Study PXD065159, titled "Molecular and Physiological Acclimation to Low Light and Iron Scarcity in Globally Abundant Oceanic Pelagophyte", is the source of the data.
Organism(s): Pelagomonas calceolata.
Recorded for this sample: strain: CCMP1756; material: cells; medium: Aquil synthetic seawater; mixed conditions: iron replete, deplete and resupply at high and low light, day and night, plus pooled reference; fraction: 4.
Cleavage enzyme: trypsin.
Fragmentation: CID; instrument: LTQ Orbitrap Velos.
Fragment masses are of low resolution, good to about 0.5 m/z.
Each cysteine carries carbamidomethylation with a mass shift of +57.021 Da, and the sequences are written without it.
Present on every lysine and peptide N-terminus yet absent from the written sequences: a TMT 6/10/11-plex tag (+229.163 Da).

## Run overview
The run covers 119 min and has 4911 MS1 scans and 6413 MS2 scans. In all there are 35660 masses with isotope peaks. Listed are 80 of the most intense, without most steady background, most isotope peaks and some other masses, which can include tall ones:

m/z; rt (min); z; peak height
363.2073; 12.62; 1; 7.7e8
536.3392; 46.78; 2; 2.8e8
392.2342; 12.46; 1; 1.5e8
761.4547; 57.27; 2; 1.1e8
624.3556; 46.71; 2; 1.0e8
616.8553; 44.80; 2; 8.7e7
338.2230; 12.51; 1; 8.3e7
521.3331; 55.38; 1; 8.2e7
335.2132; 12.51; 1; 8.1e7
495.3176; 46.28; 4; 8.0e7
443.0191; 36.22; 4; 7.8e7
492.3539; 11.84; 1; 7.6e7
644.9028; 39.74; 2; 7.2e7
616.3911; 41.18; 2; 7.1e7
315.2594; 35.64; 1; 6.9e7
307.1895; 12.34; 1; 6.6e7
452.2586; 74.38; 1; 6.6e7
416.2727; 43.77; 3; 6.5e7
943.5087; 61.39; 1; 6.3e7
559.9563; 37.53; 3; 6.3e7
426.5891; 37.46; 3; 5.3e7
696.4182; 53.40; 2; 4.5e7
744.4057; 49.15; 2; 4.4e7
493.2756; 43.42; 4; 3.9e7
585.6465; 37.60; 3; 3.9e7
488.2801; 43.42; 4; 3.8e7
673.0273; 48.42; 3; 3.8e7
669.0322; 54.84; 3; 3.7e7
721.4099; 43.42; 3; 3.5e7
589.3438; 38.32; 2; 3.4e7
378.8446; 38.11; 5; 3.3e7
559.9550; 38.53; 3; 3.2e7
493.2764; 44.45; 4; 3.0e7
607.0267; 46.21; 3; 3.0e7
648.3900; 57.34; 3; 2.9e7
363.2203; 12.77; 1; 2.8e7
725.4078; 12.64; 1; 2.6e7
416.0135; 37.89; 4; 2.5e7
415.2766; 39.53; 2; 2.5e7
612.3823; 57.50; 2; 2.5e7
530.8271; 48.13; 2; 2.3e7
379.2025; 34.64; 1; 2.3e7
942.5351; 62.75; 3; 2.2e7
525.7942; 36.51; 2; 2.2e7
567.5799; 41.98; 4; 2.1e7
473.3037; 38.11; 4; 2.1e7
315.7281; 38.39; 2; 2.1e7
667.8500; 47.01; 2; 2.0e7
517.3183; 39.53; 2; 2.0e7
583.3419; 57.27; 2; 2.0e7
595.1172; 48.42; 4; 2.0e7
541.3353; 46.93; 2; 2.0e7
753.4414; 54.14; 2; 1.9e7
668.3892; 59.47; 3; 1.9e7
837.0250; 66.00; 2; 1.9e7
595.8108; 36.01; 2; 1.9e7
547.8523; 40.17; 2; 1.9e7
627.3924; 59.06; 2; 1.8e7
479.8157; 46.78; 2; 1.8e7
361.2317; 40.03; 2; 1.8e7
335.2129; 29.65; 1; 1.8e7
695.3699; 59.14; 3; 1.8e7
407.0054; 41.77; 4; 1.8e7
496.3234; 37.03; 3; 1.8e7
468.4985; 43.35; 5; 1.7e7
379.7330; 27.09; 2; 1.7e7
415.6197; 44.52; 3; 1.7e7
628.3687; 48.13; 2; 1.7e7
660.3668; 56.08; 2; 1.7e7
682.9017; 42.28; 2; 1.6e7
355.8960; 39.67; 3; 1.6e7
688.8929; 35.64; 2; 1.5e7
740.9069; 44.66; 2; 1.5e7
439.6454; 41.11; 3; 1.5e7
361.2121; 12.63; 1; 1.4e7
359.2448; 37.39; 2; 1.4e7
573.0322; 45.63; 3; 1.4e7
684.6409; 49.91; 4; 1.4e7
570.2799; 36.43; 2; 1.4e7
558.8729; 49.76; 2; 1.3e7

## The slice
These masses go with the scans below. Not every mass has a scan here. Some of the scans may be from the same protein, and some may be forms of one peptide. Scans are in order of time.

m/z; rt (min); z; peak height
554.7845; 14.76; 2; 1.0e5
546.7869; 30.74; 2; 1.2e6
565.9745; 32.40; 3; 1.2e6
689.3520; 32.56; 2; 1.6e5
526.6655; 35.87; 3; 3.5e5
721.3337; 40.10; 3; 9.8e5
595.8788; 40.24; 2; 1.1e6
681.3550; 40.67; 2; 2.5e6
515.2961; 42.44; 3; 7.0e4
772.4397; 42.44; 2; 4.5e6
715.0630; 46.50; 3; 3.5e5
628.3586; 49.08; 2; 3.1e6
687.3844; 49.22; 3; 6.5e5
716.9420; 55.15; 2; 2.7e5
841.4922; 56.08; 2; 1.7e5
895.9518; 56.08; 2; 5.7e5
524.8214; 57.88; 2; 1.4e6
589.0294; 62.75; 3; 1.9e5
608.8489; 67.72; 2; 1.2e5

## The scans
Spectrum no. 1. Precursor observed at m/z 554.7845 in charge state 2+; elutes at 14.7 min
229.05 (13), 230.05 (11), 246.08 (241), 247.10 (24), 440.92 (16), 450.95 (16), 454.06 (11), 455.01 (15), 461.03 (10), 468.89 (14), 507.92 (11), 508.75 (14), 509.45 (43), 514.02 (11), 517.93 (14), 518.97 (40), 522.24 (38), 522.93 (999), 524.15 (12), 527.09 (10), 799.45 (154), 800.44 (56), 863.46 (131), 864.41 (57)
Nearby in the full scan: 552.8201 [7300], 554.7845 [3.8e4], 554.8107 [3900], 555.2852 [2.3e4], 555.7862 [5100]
What it could be:
1) AAM(+15.99)ASADAR (prob. 90%)
Explained peaks:
- 246.08: y2
- 863.46: b7
- 864.41: b7 M+1

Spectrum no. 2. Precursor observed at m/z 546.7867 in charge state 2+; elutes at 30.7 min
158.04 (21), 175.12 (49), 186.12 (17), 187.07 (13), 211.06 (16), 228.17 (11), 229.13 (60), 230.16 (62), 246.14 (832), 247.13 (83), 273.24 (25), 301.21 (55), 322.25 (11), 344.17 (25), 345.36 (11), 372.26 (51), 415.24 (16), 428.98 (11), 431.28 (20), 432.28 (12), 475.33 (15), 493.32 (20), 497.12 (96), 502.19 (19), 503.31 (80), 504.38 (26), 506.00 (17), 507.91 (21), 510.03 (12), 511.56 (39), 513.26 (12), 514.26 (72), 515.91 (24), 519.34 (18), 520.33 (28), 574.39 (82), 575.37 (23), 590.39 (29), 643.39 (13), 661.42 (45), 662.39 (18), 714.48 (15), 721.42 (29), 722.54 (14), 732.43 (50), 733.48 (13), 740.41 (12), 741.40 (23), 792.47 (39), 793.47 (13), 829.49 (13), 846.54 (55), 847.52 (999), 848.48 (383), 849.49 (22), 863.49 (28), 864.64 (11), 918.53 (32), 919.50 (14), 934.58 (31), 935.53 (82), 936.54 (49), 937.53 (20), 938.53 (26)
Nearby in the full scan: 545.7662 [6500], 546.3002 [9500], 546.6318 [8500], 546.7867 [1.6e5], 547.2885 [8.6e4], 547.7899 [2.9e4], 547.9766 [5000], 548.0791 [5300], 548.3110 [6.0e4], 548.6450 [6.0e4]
What it could be:
1) AAMASADAR (prob. 99%)
Explained peaks:
- 175.12: y1
- 229.13: y2-17
- 246.14: y2
- 273.24: a1
- 301.21: b1
- 372.26: b2
- 503.31: b3
- 504.38: b3 M+1
- 574.39: b4
- 575.37: b4 M+1
- 590.39: y6
- 661.42: b5
- 662.39: b5 M+1
- 721.42: y7
- 722.54: y7 M+1
- 732.43: b6
- 733.48: b6 M+1
- 792.47: y8
- 793.47: y8 M+1
- 847.52: b7
- 848.48: b7 M+1
- 918.53: b8
- 919.50: b8 M+1

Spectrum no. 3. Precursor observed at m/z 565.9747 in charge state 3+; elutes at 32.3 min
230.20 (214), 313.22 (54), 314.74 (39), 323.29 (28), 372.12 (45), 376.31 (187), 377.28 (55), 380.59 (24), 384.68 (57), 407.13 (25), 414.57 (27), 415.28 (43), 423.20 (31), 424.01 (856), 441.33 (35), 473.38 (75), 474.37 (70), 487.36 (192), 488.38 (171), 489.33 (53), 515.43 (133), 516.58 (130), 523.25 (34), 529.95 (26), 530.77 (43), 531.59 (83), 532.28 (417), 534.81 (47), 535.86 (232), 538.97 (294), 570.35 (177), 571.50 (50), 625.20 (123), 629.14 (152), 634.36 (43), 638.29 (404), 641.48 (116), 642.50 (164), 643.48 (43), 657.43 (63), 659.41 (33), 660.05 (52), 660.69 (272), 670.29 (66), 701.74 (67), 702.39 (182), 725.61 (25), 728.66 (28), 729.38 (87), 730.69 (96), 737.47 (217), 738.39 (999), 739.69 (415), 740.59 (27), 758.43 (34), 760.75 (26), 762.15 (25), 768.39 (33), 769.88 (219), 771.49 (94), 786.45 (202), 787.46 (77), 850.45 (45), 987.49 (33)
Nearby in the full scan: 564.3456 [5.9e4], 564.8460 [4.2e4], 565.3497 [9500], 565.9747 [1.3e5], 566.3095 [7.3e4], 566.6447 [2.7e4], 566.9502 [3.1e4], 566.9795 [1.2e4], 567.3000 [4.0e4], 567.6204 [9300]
What it could be:
1) M(+15.99)AGESESNLRK (prob. 99%)
Explained peaks:
- 376.31: y1
- 424.01: y5^2
- 487.36: b3-18
- 515.43: y2-17
- 532.28: y2
- 625.20: y9^2
- 634.36: b4
- 660.69: y10^2 or b10^2
- 850.45: b6

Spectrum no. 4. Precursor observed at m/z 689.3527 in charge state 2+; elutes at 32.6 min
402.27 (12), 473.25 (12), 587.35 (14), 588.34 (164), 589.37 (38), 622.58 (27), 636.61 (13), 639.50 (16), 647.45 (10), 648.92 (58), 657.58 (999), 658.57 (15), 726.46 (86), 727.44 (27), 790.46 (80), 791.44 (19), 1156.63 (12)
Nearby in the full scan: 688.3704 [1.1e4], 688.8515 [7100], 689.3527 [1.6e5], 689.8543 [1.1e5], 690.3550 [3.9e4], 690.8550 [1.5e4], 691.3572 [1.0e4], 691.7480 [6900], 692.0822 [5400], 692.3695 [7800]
What it could be:
1) TAADSPNGM(+15.99)LR (prob. 90%)
Explained peaks:
- 402.27: b2
- 588.34: b4
- 657.58: b5-18
- 658.57: b5-18 M+1
- 790.46: y7
- 791.44: y7 M+1

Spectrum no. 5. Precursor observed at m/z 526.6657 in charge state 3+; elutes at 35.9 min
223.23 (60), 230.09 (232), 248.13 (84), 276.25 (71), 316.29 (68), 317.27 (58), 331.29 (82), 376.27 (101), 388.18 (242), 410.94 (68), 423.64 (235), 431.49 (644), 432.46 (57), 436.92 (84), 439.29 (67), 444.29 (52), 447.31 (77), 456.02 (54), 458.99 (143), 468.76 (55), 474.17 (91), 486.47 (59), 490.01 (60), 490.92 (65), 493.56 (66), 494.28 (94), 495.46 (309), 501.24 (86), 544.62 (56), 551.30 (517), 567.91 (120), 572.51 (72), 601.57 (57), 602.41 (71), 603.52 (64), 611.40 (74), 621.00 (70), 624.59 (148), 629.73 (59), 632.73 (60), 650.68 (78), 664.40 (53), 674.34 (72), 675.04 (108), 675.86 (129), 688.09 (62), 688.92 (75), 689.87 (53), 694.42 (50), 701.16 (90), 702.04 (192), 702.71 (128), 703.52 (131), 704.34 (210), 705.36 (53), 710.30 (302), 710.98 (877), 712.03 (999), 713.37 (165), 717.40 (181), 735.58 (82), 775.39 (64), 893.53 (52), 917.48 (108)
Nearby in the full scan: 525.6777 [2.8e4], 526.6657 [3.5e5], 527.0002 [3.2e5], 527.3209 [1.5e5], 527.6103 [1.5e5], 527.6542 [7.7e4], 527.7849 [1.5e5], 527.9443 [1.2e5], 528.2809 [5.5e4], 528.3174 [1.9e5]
What it could be:
1) TISADKQK (prob. 60%)
Explained peaks:
- 331.29: b1
- 376.27: y1
- 431.49: y3^2
- 444.29: b2
- 567.91: y6^2
- 602.41: b4
- 624.59: y7^2
- 717.40: b5

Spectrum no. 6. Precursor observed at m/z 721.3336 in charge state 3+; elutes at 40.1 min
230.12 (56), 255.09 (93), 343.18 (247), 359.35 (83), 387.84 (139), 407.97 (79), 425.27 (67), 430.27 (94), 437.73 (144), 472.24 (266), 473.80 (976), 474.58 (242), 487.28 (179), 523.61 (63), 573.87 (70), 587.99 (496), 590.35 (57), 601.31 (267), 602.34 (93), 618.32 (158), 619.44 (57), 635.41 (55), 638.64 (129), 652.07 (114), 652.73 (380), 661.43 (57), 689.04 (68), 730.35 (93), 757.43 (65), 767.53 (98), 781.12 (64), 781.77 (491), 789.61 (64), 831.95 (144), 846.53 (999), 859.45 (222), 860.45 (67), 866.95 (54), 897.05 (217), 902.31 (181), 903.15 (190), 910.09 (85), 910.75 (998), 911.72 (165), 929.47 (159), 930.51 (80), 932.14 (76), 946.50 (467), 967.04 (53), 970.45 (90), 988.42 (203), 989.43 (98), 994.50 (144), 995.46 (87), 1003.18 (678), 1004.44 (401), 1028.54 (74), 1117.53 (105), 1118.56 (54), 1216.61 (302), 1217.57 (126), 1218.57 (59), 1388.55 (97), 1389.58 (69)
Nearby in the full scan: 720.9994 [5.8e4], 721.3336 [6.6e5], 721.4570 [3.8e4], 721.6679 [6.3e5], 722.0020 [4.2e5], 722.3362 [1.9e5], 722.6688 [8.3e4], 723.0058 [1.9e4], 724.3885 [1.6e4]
What it could be:
1) EAGMRGDVEEEEEEAPR (prob. 99%)
Explained peaks:
- 255.09: y2-17
- 343.18: y3
- 359.35: b1
- 387.84: b5^2
- 430.27: b2
- 472.24: y4
- 473.80: b7^2
- 487.28: b3
- 523.61: b8^2
- 587.99: b9^2
- 590.35: a4
- 601.31: y5
- 602.34: y5 M+1
- 618.32: b4
- 619.44: b4 M+1
- 652.73: b10^2
- 730.35: y6
- 757.43: b5-17
- 781.77: b12^2
- 859.45: y7
- 860.45: y7 M+1
- 866.95: y15^2
- 902.31: y16^2
- 910.75: b14^2
- 929.47: b7-17
- 930.51: b7-17 M+1
- 946.50: b7
- 970.45: y8-18
- 988.42: y8
- 989.43: y8 M+1
- 994.50: b16^2
- 1028.54: b8-17
- 1117.53: y9
- 1118.56: y9 M+1
- 1216.61: y10
- 1217.57: y10 M+1
- 1388.55: y12
- 1389.58: y12 M+1

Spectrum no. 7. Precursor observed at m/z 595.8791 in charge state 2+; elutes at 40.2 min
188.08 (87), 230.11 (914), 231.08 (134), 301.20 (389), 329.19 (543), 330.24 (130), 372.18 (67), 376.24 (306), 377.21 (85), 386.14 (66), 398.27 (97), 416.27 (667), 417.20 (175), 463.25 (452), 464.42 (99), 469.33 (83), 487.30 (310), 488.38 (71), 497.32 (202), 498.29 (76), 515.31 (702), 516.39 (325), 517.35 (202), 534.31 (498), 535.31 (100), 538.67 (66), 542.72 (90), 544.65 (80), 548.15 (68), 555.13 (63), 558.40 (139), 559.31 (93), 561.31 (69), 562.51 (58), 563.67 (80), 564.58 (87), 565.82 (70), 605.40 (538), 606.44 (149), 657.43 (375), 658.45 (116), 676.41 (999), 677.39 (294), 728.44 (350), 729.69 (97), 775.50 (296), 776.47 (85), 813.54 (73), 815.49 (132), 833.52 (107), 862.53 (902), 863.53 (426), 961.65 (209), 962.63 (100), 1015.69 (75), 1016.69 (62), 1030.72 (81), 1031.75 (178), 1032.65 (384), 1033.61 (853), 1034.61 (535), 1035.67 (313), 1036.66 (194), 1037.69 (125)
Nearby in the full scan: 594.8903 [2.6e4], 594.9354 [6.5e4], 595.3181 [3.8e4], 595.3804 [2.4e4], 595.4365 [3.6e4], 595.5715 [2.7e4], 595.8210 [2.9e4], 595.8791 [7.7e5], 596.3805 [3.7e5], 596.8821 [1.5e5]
What it could be:
1) VSVAAASK (prob. 99%)
Explained peaks:
- 301.20: a1
- 329.19: b1
- 376.24: y1
- 377.21: y1 M+1
- 398.27: b2-18
- 416.27: b2
- 417.20: b2 M+1
- 463.25: y2
- 464.42: y2 M+1
- 487.30: a3
- 497.32: b3-18
- 515.31: b3
- 516.39: b3 M+1
- 534.31: y3
- 535.31: y3 M+1
- 558.40: a4
- 605.40: y4
- 606.44: y4 M+1
- 657.43: b5
- 658.45: b5 M+1
- 676.41: y5
- 677.39: y5 M+1
- 728.44: b6
- 775.50: y6
- 776.47: y6 M+1
- 815.49: b7
- 862.53: y7
- 863.53: y7 M+1

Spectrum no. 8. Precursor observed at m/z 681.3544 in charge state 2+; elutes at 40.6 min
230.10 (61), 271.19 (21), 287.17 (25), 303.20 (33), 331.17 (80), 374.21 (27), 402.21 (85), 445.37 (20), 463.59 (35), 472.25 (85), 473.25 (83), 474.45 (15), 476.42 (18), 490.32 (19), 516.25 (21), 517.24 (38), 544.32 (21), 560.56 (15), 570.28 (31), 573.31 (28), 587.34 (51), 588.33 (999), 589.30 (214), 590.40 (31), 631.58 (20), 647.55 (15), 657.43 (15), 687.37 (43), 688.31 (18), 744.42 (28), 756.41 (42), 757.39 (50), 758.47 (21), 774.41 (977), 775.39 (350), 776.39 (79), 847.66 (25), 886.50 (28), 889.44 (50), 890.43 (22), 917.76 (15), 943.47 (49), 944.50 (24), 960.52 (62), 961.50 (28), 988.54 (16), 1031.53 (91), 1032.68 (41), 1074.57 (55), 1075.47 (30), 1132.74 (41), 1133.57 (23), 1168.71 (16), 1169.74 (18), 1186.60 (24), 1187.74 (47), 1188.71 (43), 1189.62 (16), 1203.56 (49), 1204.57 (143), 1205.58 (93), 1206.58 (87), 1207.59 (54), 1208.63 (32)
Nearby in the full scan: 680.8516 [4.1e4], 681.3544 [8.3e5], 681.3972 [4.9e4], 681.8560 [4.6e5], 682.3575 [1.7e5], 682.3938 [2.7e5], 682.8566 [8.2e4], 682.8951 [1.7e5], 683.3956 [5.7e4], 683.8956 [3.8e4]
What it could be:
1) TAADSPNGMLR (prob. 99%)
Explained peaks:
- 271.19: y2-17
- 303.20: a1
- 331.17: b1
- 374.21: a2
- 402.21: b2 or y3-17
- 516.25: y10^2
- 570.28: b4-18
- 573.31: y5-17
- 588.33: b4
- 589.30: b4 M+1
- 687.37: y6
- 688.31: y6 M+1
- 744.42: a6
- 756.41: y7-18
- 757.39: y7-17
- 758.47: y7-17 M+1
- 774.41: y7
- 775.39: y7 M+1
- 886.50: b7
- 889.44: y8
- 890.43: y8 M+1
- 960.52: y9
- 961.50: y9 M+1
- 1031.53: y10
- 1032.68: y10 M+1
- 1074.57: b9
- 1075.47: b9 M+1
- 1187.74: b10
- 1188.71: b10 M+1

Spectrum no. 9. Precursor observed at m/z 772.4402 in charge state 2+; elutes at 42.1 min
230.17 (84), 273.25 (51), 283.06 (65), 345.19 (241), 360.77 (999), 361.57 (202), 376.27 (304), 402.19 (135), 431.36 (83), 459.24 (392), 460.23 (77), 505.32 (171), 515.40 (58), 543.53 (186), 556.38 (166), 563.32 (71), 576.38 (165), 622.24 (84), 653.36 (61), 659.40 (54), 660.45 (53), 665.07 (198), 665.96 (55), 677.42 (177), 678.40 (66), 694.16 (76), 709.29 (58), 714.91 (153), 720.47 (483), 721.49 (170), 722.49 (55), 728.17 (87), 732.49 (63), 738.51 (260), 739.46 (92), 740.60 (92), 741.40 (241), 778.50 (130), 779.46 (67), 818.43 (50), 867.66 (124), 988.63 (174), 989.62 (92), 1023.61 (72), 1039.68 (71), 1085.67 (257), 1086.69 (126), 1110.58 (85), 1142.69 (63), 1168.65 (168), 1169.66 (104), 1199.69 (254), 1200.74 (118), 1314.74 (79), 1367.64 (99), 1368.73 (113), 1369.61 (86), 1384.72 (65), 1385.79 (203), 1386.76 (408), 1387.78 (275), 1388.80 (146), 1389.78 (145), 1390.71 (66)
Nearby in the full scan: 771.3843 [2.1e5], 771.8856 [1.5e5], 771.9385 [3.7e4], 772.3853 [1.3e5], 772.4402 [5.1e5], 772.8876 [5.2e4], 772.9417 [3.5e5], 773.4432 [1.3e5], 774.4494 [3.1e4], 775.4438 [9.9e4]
What it could be:
1) DGGPPLTTAEK (prob. 99%)
Explained peaks:
- 345.19: b1
- 376.27: y1
- 402.19: b2
- 431.36: a3
- 459.24: b3
- 460.23: b3 M+1
- 505.32: y2
- 543.53: y8^2
- 556.38: b4
- 576.38: y3
- 653.36: b5
- 659.40: y4-18
- 677.42: y4
- 678.40: y4 M+1
- 778.50: y5
- 779.46: y5 M+1
- 988.63: y7
- 989.62: y7 M+1
- 1039.68: b9
- 1085.67: y8
- 1086.69: y8 M+1
- 1142.69: y9
- 1168.65: b10
- 1169.66: b10 M+1
- 1199.69: y10
- 1200.74: y10 M+1

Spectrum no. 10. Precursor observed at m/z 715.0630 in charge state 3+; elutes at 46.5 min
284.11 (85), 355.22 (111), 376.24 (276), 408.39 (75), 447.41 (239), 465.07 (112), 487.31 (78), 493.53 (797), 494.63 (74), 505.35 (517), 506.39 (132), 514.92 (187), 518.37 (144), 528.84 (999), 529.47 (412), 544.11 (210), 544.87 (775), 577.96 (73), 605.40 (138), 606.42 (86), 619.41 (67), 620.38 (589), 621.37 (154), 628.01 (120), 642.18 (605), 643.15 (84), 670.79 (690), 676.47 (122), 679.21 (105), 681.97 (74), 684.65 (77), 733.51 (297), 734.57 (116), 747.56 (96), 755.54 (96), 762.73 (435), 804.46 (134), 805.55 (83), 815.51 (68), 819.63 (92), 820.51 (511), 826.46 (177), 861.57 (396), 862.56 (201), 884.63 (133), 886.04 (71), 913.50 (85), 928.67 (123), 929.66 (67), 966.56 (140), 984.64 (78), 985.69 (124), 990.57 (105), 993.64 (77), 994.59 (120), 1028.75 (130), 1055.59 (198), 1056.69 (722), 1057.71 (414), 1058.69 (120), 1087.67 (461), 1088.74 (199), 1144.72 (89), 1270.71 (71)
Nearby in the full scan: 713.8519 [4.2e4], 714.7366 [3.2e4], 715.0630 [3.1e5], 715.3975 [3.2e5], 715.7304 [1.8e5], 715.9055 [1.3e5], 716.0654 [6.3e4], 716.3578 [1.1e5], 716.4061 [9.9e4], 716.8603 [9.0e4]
What it could be:
1) RAAESALGAPEGALDEK (prob. 99%)
Explained peaks:
- 376.24: y1
- 408.39: b6^2
- 465.07: b7^2
- 487.31: y2-18
- 493.53: b8^2
- 505.35: y2
- 506.39: y2 M+1
- 528.84: b9^2
- 620.38: y3
- 621.37: y3 M+1
- 642.18: b11^2
- 670.79: b12^2
- 733.51: y4
- 734.57: y4 M+1
- 762.73: b14^2
- 804.46: y5
- 805.55: y5 M+1
- 815.51: b6
- 861.57: y6
- 862.56: y6 M+1
- 884.63: b16^2
- 928.67: b7
- 929.66: b7 M+1
- 985.69: b8
- 990.57: y7
- 1056.69: b9
- 1057.71: b9 M+1
- 1087.67: y8
- 1088.74: y8 M+1

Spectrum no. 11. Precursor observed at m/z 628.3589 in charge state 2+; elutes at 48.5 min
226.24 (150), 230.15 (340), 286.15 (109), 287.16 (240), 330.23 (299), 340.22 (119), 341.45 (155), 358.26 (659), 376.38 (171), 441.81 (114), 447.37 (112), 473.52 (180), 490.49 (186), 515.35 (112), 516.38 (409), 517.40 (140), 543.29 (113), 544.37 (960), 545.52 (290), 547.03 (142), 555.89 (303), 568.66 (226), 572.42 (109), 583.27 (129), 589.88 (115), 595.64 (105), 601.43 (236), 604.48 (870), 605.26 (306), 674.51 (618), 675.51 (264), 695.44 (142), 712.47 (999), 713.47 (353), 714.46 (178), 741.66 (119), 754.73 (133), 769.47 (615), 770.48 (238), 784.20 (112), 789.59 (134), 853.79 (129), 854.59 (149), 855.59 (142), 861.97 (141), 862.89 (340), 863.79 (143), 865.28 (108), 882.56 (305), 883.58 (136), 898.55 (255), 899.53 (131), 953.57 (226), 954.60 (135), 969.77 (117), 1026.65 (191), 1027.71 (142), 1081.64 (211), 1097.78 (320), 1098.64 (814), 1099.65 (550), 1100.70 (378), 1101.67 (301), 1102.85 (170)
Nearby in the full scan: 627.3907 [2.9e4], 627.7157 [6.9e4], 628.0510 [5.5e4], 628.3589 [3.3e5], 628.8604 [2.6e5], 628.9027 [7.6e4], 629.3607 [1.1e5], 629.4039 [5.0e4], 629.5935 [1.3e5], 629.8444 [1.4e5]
What it could be:
1) GAWPQIAQR (prob. 98%)
Explained peaks:
- 287.16: b1
- 330.23: a2
- 340.22: b2-18
- 358.26: b2
- 516.38: a3
- 544.37: b3
- 545.52: b3 M+1
- 695.44: y6-17
- 712.47: y6
- 713.47: y6 M+1
- 769.47: b5
- 770.48: b5 M+1
- 854.59: a6
- 882.56: b6
- 883.58: b6 M+1
- 898.55: y7
- 899.53: y7 M+1
- 953.57: b7
- 954.60: b7 M+1
- 1081.64: b8

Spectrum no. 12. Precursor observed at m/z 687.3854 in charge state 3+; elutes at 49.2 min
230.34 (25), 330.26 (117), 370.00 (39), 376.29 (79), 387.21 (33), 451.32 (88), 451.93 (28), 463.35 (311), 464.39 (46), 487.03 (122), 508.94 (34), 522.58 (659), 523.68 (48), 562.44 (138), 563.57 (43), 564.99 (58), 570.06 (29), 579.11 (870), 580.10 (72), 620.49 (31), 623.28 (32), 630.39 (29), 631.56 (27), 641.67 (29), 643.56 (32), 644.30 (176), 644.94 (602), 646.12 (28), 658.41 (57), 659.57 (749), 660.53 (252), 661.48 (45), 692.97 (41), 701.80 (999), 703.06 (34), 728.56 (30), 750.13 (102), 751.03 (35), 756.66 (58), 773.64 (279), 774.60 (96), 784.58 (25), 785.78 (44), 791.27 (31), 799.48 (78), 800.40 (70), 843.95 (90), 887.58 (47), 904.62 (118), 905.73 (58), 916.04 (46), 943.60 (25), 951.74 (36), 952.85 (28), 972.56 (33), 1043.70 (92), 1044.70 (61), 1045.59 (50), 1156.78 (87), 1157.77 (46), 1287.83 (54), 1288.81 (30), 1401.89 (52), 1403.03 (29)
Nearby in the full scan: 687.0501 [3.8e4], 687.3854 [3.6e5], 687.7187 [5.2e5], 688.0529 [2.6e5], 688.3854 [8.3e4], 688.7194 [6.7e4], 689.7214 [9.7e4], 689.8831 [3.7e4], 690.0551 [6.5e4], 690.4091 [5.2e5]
What it could be:
1) RPMSAEAAIMNPVSK (prob. 99%)
Explained peaks:
- 330.26: y4^2
- 376.29: y1
- 451.32: b6^2
- 463.35: y2
- 464.39: y2 M+1
- 487.03: b7^2
- 522.58: b8^2
- 562.44: y3
- 563.57: y3 M+1
- 579.11: b9^2
- 659.57: y4
- 660.53: y4 M+1
- 701.80: b11^2
- 750.13: b12^2
- 756.66: y5-17
- 773.64: y5
- 774.60: y5 M+1
- 799.48: b13^2
- 887.58: y6-17
- 904.62: y6
- 905.73: y6 M+1
- 972.56: b7
- 1043.70: b8
- 1044.70: b8 M+1
- 1156.78: b9
- 1157.77: b9 M+1
- 1287.83: b10
- 1401.89: b11
- 1403.03: b11 M+1

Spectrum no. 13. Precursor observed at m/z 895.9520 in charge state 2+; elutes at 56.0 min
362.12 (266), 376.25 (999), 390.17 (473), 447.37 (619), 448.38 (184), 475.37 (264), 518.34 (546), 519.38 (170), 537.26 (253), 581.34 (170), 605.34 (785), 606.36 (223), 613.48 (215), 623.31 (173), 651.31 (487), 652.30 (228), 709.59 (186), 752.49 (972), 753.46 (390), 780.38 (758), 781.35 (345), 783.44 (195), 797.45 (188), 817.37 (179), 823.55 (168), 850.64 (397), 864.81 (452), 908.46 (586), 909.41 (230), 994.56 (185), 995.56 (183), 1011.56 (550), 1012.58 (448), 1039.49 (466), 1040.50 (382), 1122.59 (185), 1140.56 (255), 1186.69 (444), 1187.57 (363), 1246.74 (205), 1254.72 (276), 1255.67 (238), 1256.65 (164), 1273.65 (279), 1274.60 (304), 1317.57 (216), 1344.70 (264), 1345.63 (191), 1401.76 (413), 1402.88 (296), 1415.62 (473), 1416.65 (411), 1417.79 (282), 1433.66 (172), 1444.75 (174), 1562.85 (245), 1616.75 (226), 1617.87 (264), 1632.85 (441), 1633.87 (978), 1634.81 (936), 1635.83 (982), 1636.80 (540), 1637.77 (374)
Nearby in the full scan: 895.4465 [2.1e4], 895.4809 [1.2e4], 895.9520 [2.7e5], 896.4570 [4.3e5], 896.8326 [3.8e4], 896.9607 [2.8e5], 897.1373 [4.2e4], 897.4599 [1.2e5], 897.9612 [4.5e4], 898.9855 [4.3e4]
What it could be:
1) CFNEQMFSAAK (prob. 99%)
Explained peaks:
- 362.12: a1
- 376.25: y1
- 390.17: b1
- 447.37: y2
- 448.38: y2 M+1
- 518.34: y3
- 519.38: y3 M+1
- 537.26: b2
- 605.34: y4
- 606.36: y4 M+1
- 623.31: a3
- 651.31: b3
- 652.30: b3 M+1
- 752.49: y5
- 753.46: y5 M+1
- 780.38: b4
- 781.35: b4 M+1
- 908.46: b5
- 909.41: b5 M+1
- 994.56: y7-17
- 1011.56: y7
- 1012.58: y7 M+1
- 1039.49: b6
- 1040.50: b6 M+1
- 1122.59: y8-18
- 1140.56: y8
- 1254.72: y9
- 1255.67: y9 M+1
- 1273.65: b8
- 1344.70: b9
- 1345.63: b9 M+1
- 1401.76: y10
- 1402.88: y10 M+1
- 1415.62: b10
- 1416.65: b10 M+1

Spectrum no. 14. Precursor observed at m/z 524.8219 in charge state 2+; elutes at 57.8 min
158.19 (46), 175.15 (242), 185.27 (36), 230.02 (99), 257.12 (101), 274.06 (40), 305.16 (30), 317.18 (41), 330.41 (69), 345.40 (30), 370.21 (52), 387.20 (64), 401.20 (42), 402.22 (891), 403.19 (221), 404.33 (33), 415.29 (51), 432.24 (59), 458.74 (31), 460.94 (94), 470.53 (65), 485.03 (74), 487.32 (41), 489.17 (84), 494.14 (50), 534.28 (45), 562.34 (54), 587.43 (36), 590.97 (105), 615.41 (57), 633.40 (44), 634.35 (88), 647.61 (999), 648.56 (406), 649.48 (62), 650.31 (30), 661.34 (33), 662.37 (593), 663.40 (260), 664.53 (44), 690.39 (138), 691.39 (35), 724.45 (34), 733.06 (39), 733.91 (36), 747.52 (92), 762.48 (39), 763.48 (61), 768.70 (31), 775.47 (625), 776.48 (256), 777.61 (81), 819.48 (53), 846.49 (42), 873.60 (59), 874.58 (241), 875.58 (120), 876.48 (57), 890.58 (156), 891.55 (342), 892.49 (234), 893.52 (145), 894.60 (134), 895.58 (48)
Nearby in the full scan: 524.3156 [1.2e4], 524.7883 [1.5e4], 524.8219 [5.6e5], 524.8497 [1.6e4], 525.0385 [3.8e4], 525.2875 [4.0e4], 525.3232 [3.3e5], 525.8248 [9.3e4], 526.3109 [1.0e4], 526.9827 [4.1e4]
What it could be:
1) GDLFLVR (prob. 99%)
Explained peaks:
- 158.19: y1-17
- 175.15: y1
- 257.12: y2-17
- 274.06: y2
- 370.21: y3-17
- 387.20: y3
- 402.22: b2
- 403.19: b2 M+1
- 487.32: a3
- 534.28: y4
- 647.61: y5
- 648.56: y5 M+1
- 662.37: b4
- 663.40: b4 M+1
- 747.52: a5
- 762.48: y6
- 775.47: b5
- 776.48: b5 M+1
- 874.58: b6
- 875.58: b6 M+1

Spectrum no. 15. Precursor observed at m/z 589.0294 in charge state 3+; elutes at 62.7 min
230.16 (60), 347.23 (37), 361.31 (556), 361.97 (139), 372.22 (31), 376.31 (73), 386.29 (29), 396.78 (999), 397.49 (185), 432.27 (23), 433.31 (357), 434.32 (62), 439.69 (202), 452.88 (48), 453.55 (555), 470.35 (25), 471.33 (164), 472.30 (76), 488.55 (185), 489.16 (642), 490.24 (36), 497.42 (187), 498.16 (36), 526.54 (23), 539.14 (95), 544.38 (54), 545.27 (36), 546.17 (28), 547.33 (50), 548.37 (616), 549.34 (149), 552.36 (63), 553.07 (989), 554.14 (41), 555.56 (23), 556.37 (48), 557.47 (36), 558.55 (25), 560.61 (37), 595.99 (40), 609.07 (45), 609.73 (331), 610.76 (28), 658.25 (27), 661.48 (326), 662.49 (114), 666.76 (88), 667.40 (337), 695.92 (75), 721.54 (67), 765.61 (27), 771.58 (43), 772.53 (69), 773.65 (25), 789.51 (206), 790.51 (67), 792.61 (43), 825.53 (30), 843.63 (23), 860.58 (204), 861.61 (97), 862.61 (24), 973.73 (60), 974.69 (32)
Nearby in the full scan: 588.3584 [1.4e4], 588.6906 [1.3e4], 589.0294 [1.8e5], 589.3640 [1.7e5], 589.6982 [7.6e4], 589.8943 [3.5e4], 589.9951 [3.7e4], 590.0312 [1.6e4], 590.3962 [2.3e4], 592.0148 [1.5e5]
What it could be:
1) AAVLHAIAQLDGK (prob. 99%)
Explained peaks:
- 361.31: b5^2
- 372.22: b2
- 376.31: y1
- 396.78: b6^2
- 433.31: y2
- 434.32: y2 M+1
- 453.55: b7^2
- 471.33: b3
- 489.16: b8^2 or y12^3
- 548.37: y3
- 549.34: y3 M+1
- 553.07: b9^2
- 609.73: b10^2
- 661.48: y4
- 662.49: y4 M+1
- 666.76: b11^2
- 721.54: b5
- 771.58: y5-18
- 789.51: y5
- 790.51: y5 M+1
- 792.61: b6
- 860.58: y6
- 861.61: y6 M+1
- 973.73: y7
- 974.69: y7 M+1

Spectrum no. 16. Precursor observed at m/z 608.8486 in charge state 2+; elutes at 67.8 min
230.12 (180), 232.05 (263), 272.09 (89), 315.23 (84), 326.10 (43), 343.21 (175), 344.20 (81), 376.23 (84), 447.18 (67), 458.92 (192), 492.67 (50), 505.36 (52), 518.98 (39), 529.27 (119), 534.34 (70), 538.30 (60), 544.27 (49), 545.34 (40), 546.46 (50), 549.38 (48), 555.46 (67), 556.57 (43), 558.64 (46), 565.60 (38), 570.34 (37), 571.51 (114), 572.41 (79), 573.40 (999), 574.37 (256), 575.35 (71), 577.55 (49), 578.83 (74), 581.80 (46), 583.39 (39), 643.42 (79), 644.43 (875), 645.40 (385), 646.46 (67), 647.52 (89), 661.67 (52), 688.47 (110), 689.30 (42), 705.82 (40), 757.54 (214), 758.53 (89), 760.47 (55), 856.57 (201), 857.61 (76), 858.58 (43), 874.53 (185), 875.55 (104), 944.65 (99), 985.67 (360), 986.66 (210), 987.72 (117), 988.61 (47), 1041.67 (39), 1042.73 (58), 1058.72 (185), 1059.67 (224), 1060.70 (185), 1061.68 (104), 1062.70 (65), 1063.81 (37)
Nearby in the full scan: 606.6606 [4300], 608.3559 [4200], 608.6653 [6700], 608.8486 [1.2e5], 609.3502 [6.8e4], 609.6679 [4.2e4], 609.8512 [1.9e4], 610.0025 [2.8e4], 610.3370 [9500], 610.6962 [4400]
What it could be:
1) LWDLVEGR (prob. 99%)
Explained peaks:
- 315.23: a1
- 343.21: b1 or y3-18
- 529.27: b2
- 555.46: y5-18
- 573.40: y5
- 574.37: y5 M+1
- 644.43: b3
- 645.40: b3 M+1
- 688.47: y6
- 689.30: y6 M+1
- 757.54: b4
- 758.53: b4 M+1
- 856.57: b5
- 857.61: b5 M+1
- 874.53: y7
- 875.55: y7 M+1
- 985.67: b6
- 986.66: b6 M+1
- 1042.73: b7

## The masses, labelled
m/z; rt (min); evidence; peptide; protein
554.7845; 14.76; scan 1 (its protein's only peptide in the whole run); AAM(+15.99)ASADAR; Enoyl reductase (ER) domain-containing protein (A0A8J2SKV6) (rests on one peptide)
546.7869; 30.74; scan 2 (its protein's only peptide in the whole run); AAMASADAR; Enoyl reductase (ER) domain-containing protein (A0A8J2SKV6) (rests on one peptide)
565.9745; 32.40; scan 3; M(+15.99)AGESESNLRK; Cell division cycle protein 48 (A0A8J2WV58)
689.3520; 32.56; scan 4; TAADSPNGM(+15.99)LR; Clathrin heavy chain (A0A8J2SD23)
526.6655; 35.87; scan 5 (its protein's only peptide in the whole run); TISADKQK (uncertain); SUI1 domain-containing protein (A0A6S8TGH9), if the peptide is right (rests on one peptide)
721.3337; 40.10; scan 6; EAGMRGDVEEEEEEAPR; Myb-like domain-containing protein (A0A7S4E4X3)
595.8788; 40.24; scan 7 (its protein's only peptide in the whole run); VSVAAASK; proteasome endopeptidase complex (A0A8J2X3D9) (rests on one peptide)
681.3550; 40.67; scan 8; TAADSPNGMLR; Clathrin heavy chain (A0A8J2SD23)
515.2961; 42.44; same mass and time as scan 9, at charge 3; DGGPPLTTAEK; Myb-like domain-containing protein (A0A7S4E4X3)
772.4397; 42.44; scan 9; DGGPPLTTAEK; Myb-like domain-containing protein (A0A7S4E4X3)
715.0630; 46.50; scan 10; RAAESALGAPEGALDEK; Myb-like domain-containing protein (A0A7S4E4X3)
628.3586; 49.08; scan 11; GAWPQIAQR; Myb-like domain-containing protein (A0A7S4E4X3)
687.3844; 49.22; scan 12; RPMSAEAAIMNPVSK; Clathrin heavy chain (A0A8J2SD23)
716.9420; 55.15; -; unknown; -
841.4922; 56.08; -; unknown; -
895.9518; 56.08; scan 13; CFNEQMFSAAK; Clathrin heavy chain (A0A8J2SD23)
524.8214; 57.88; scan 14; GDLFLVR; Cell division cycle protein 48 (A0A8J2WV58)
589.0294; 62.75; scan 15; AAVLHAIAQLDGK; Myb-like domain-containing protein (A0A7S4E4X3)
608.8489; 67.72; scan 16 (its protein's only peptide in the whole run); LWDLVEGR; Uncharacterized protein (A0A8J2SPN3) (rests on one peptide)

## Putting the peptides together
- Scans 3 and 14: 2 peptides of Cell division cycle protein 48 (PECAL_2P16270, A0A8J2WV58). These scans cover residues 140-146 and 268-278 of its 799 residues.
- Scans 4, 8, 12 and 13: 3 peptides of Clathrin heavy chain (PECAL_2P25400, A0A8J2SD23). These scans cover residues 64-78, 387-397 and 1236-1246 of its 1733 residues.
- Scans 6, 9, 10, 11 and 15: 5 peptides of Myb-like domain-containing protein (PCAL00307_LOCUS5840, A0A7S4E4X3). These scans cover residues 50-58, 296-312, 324-347 and 355-371 of its 426 residues.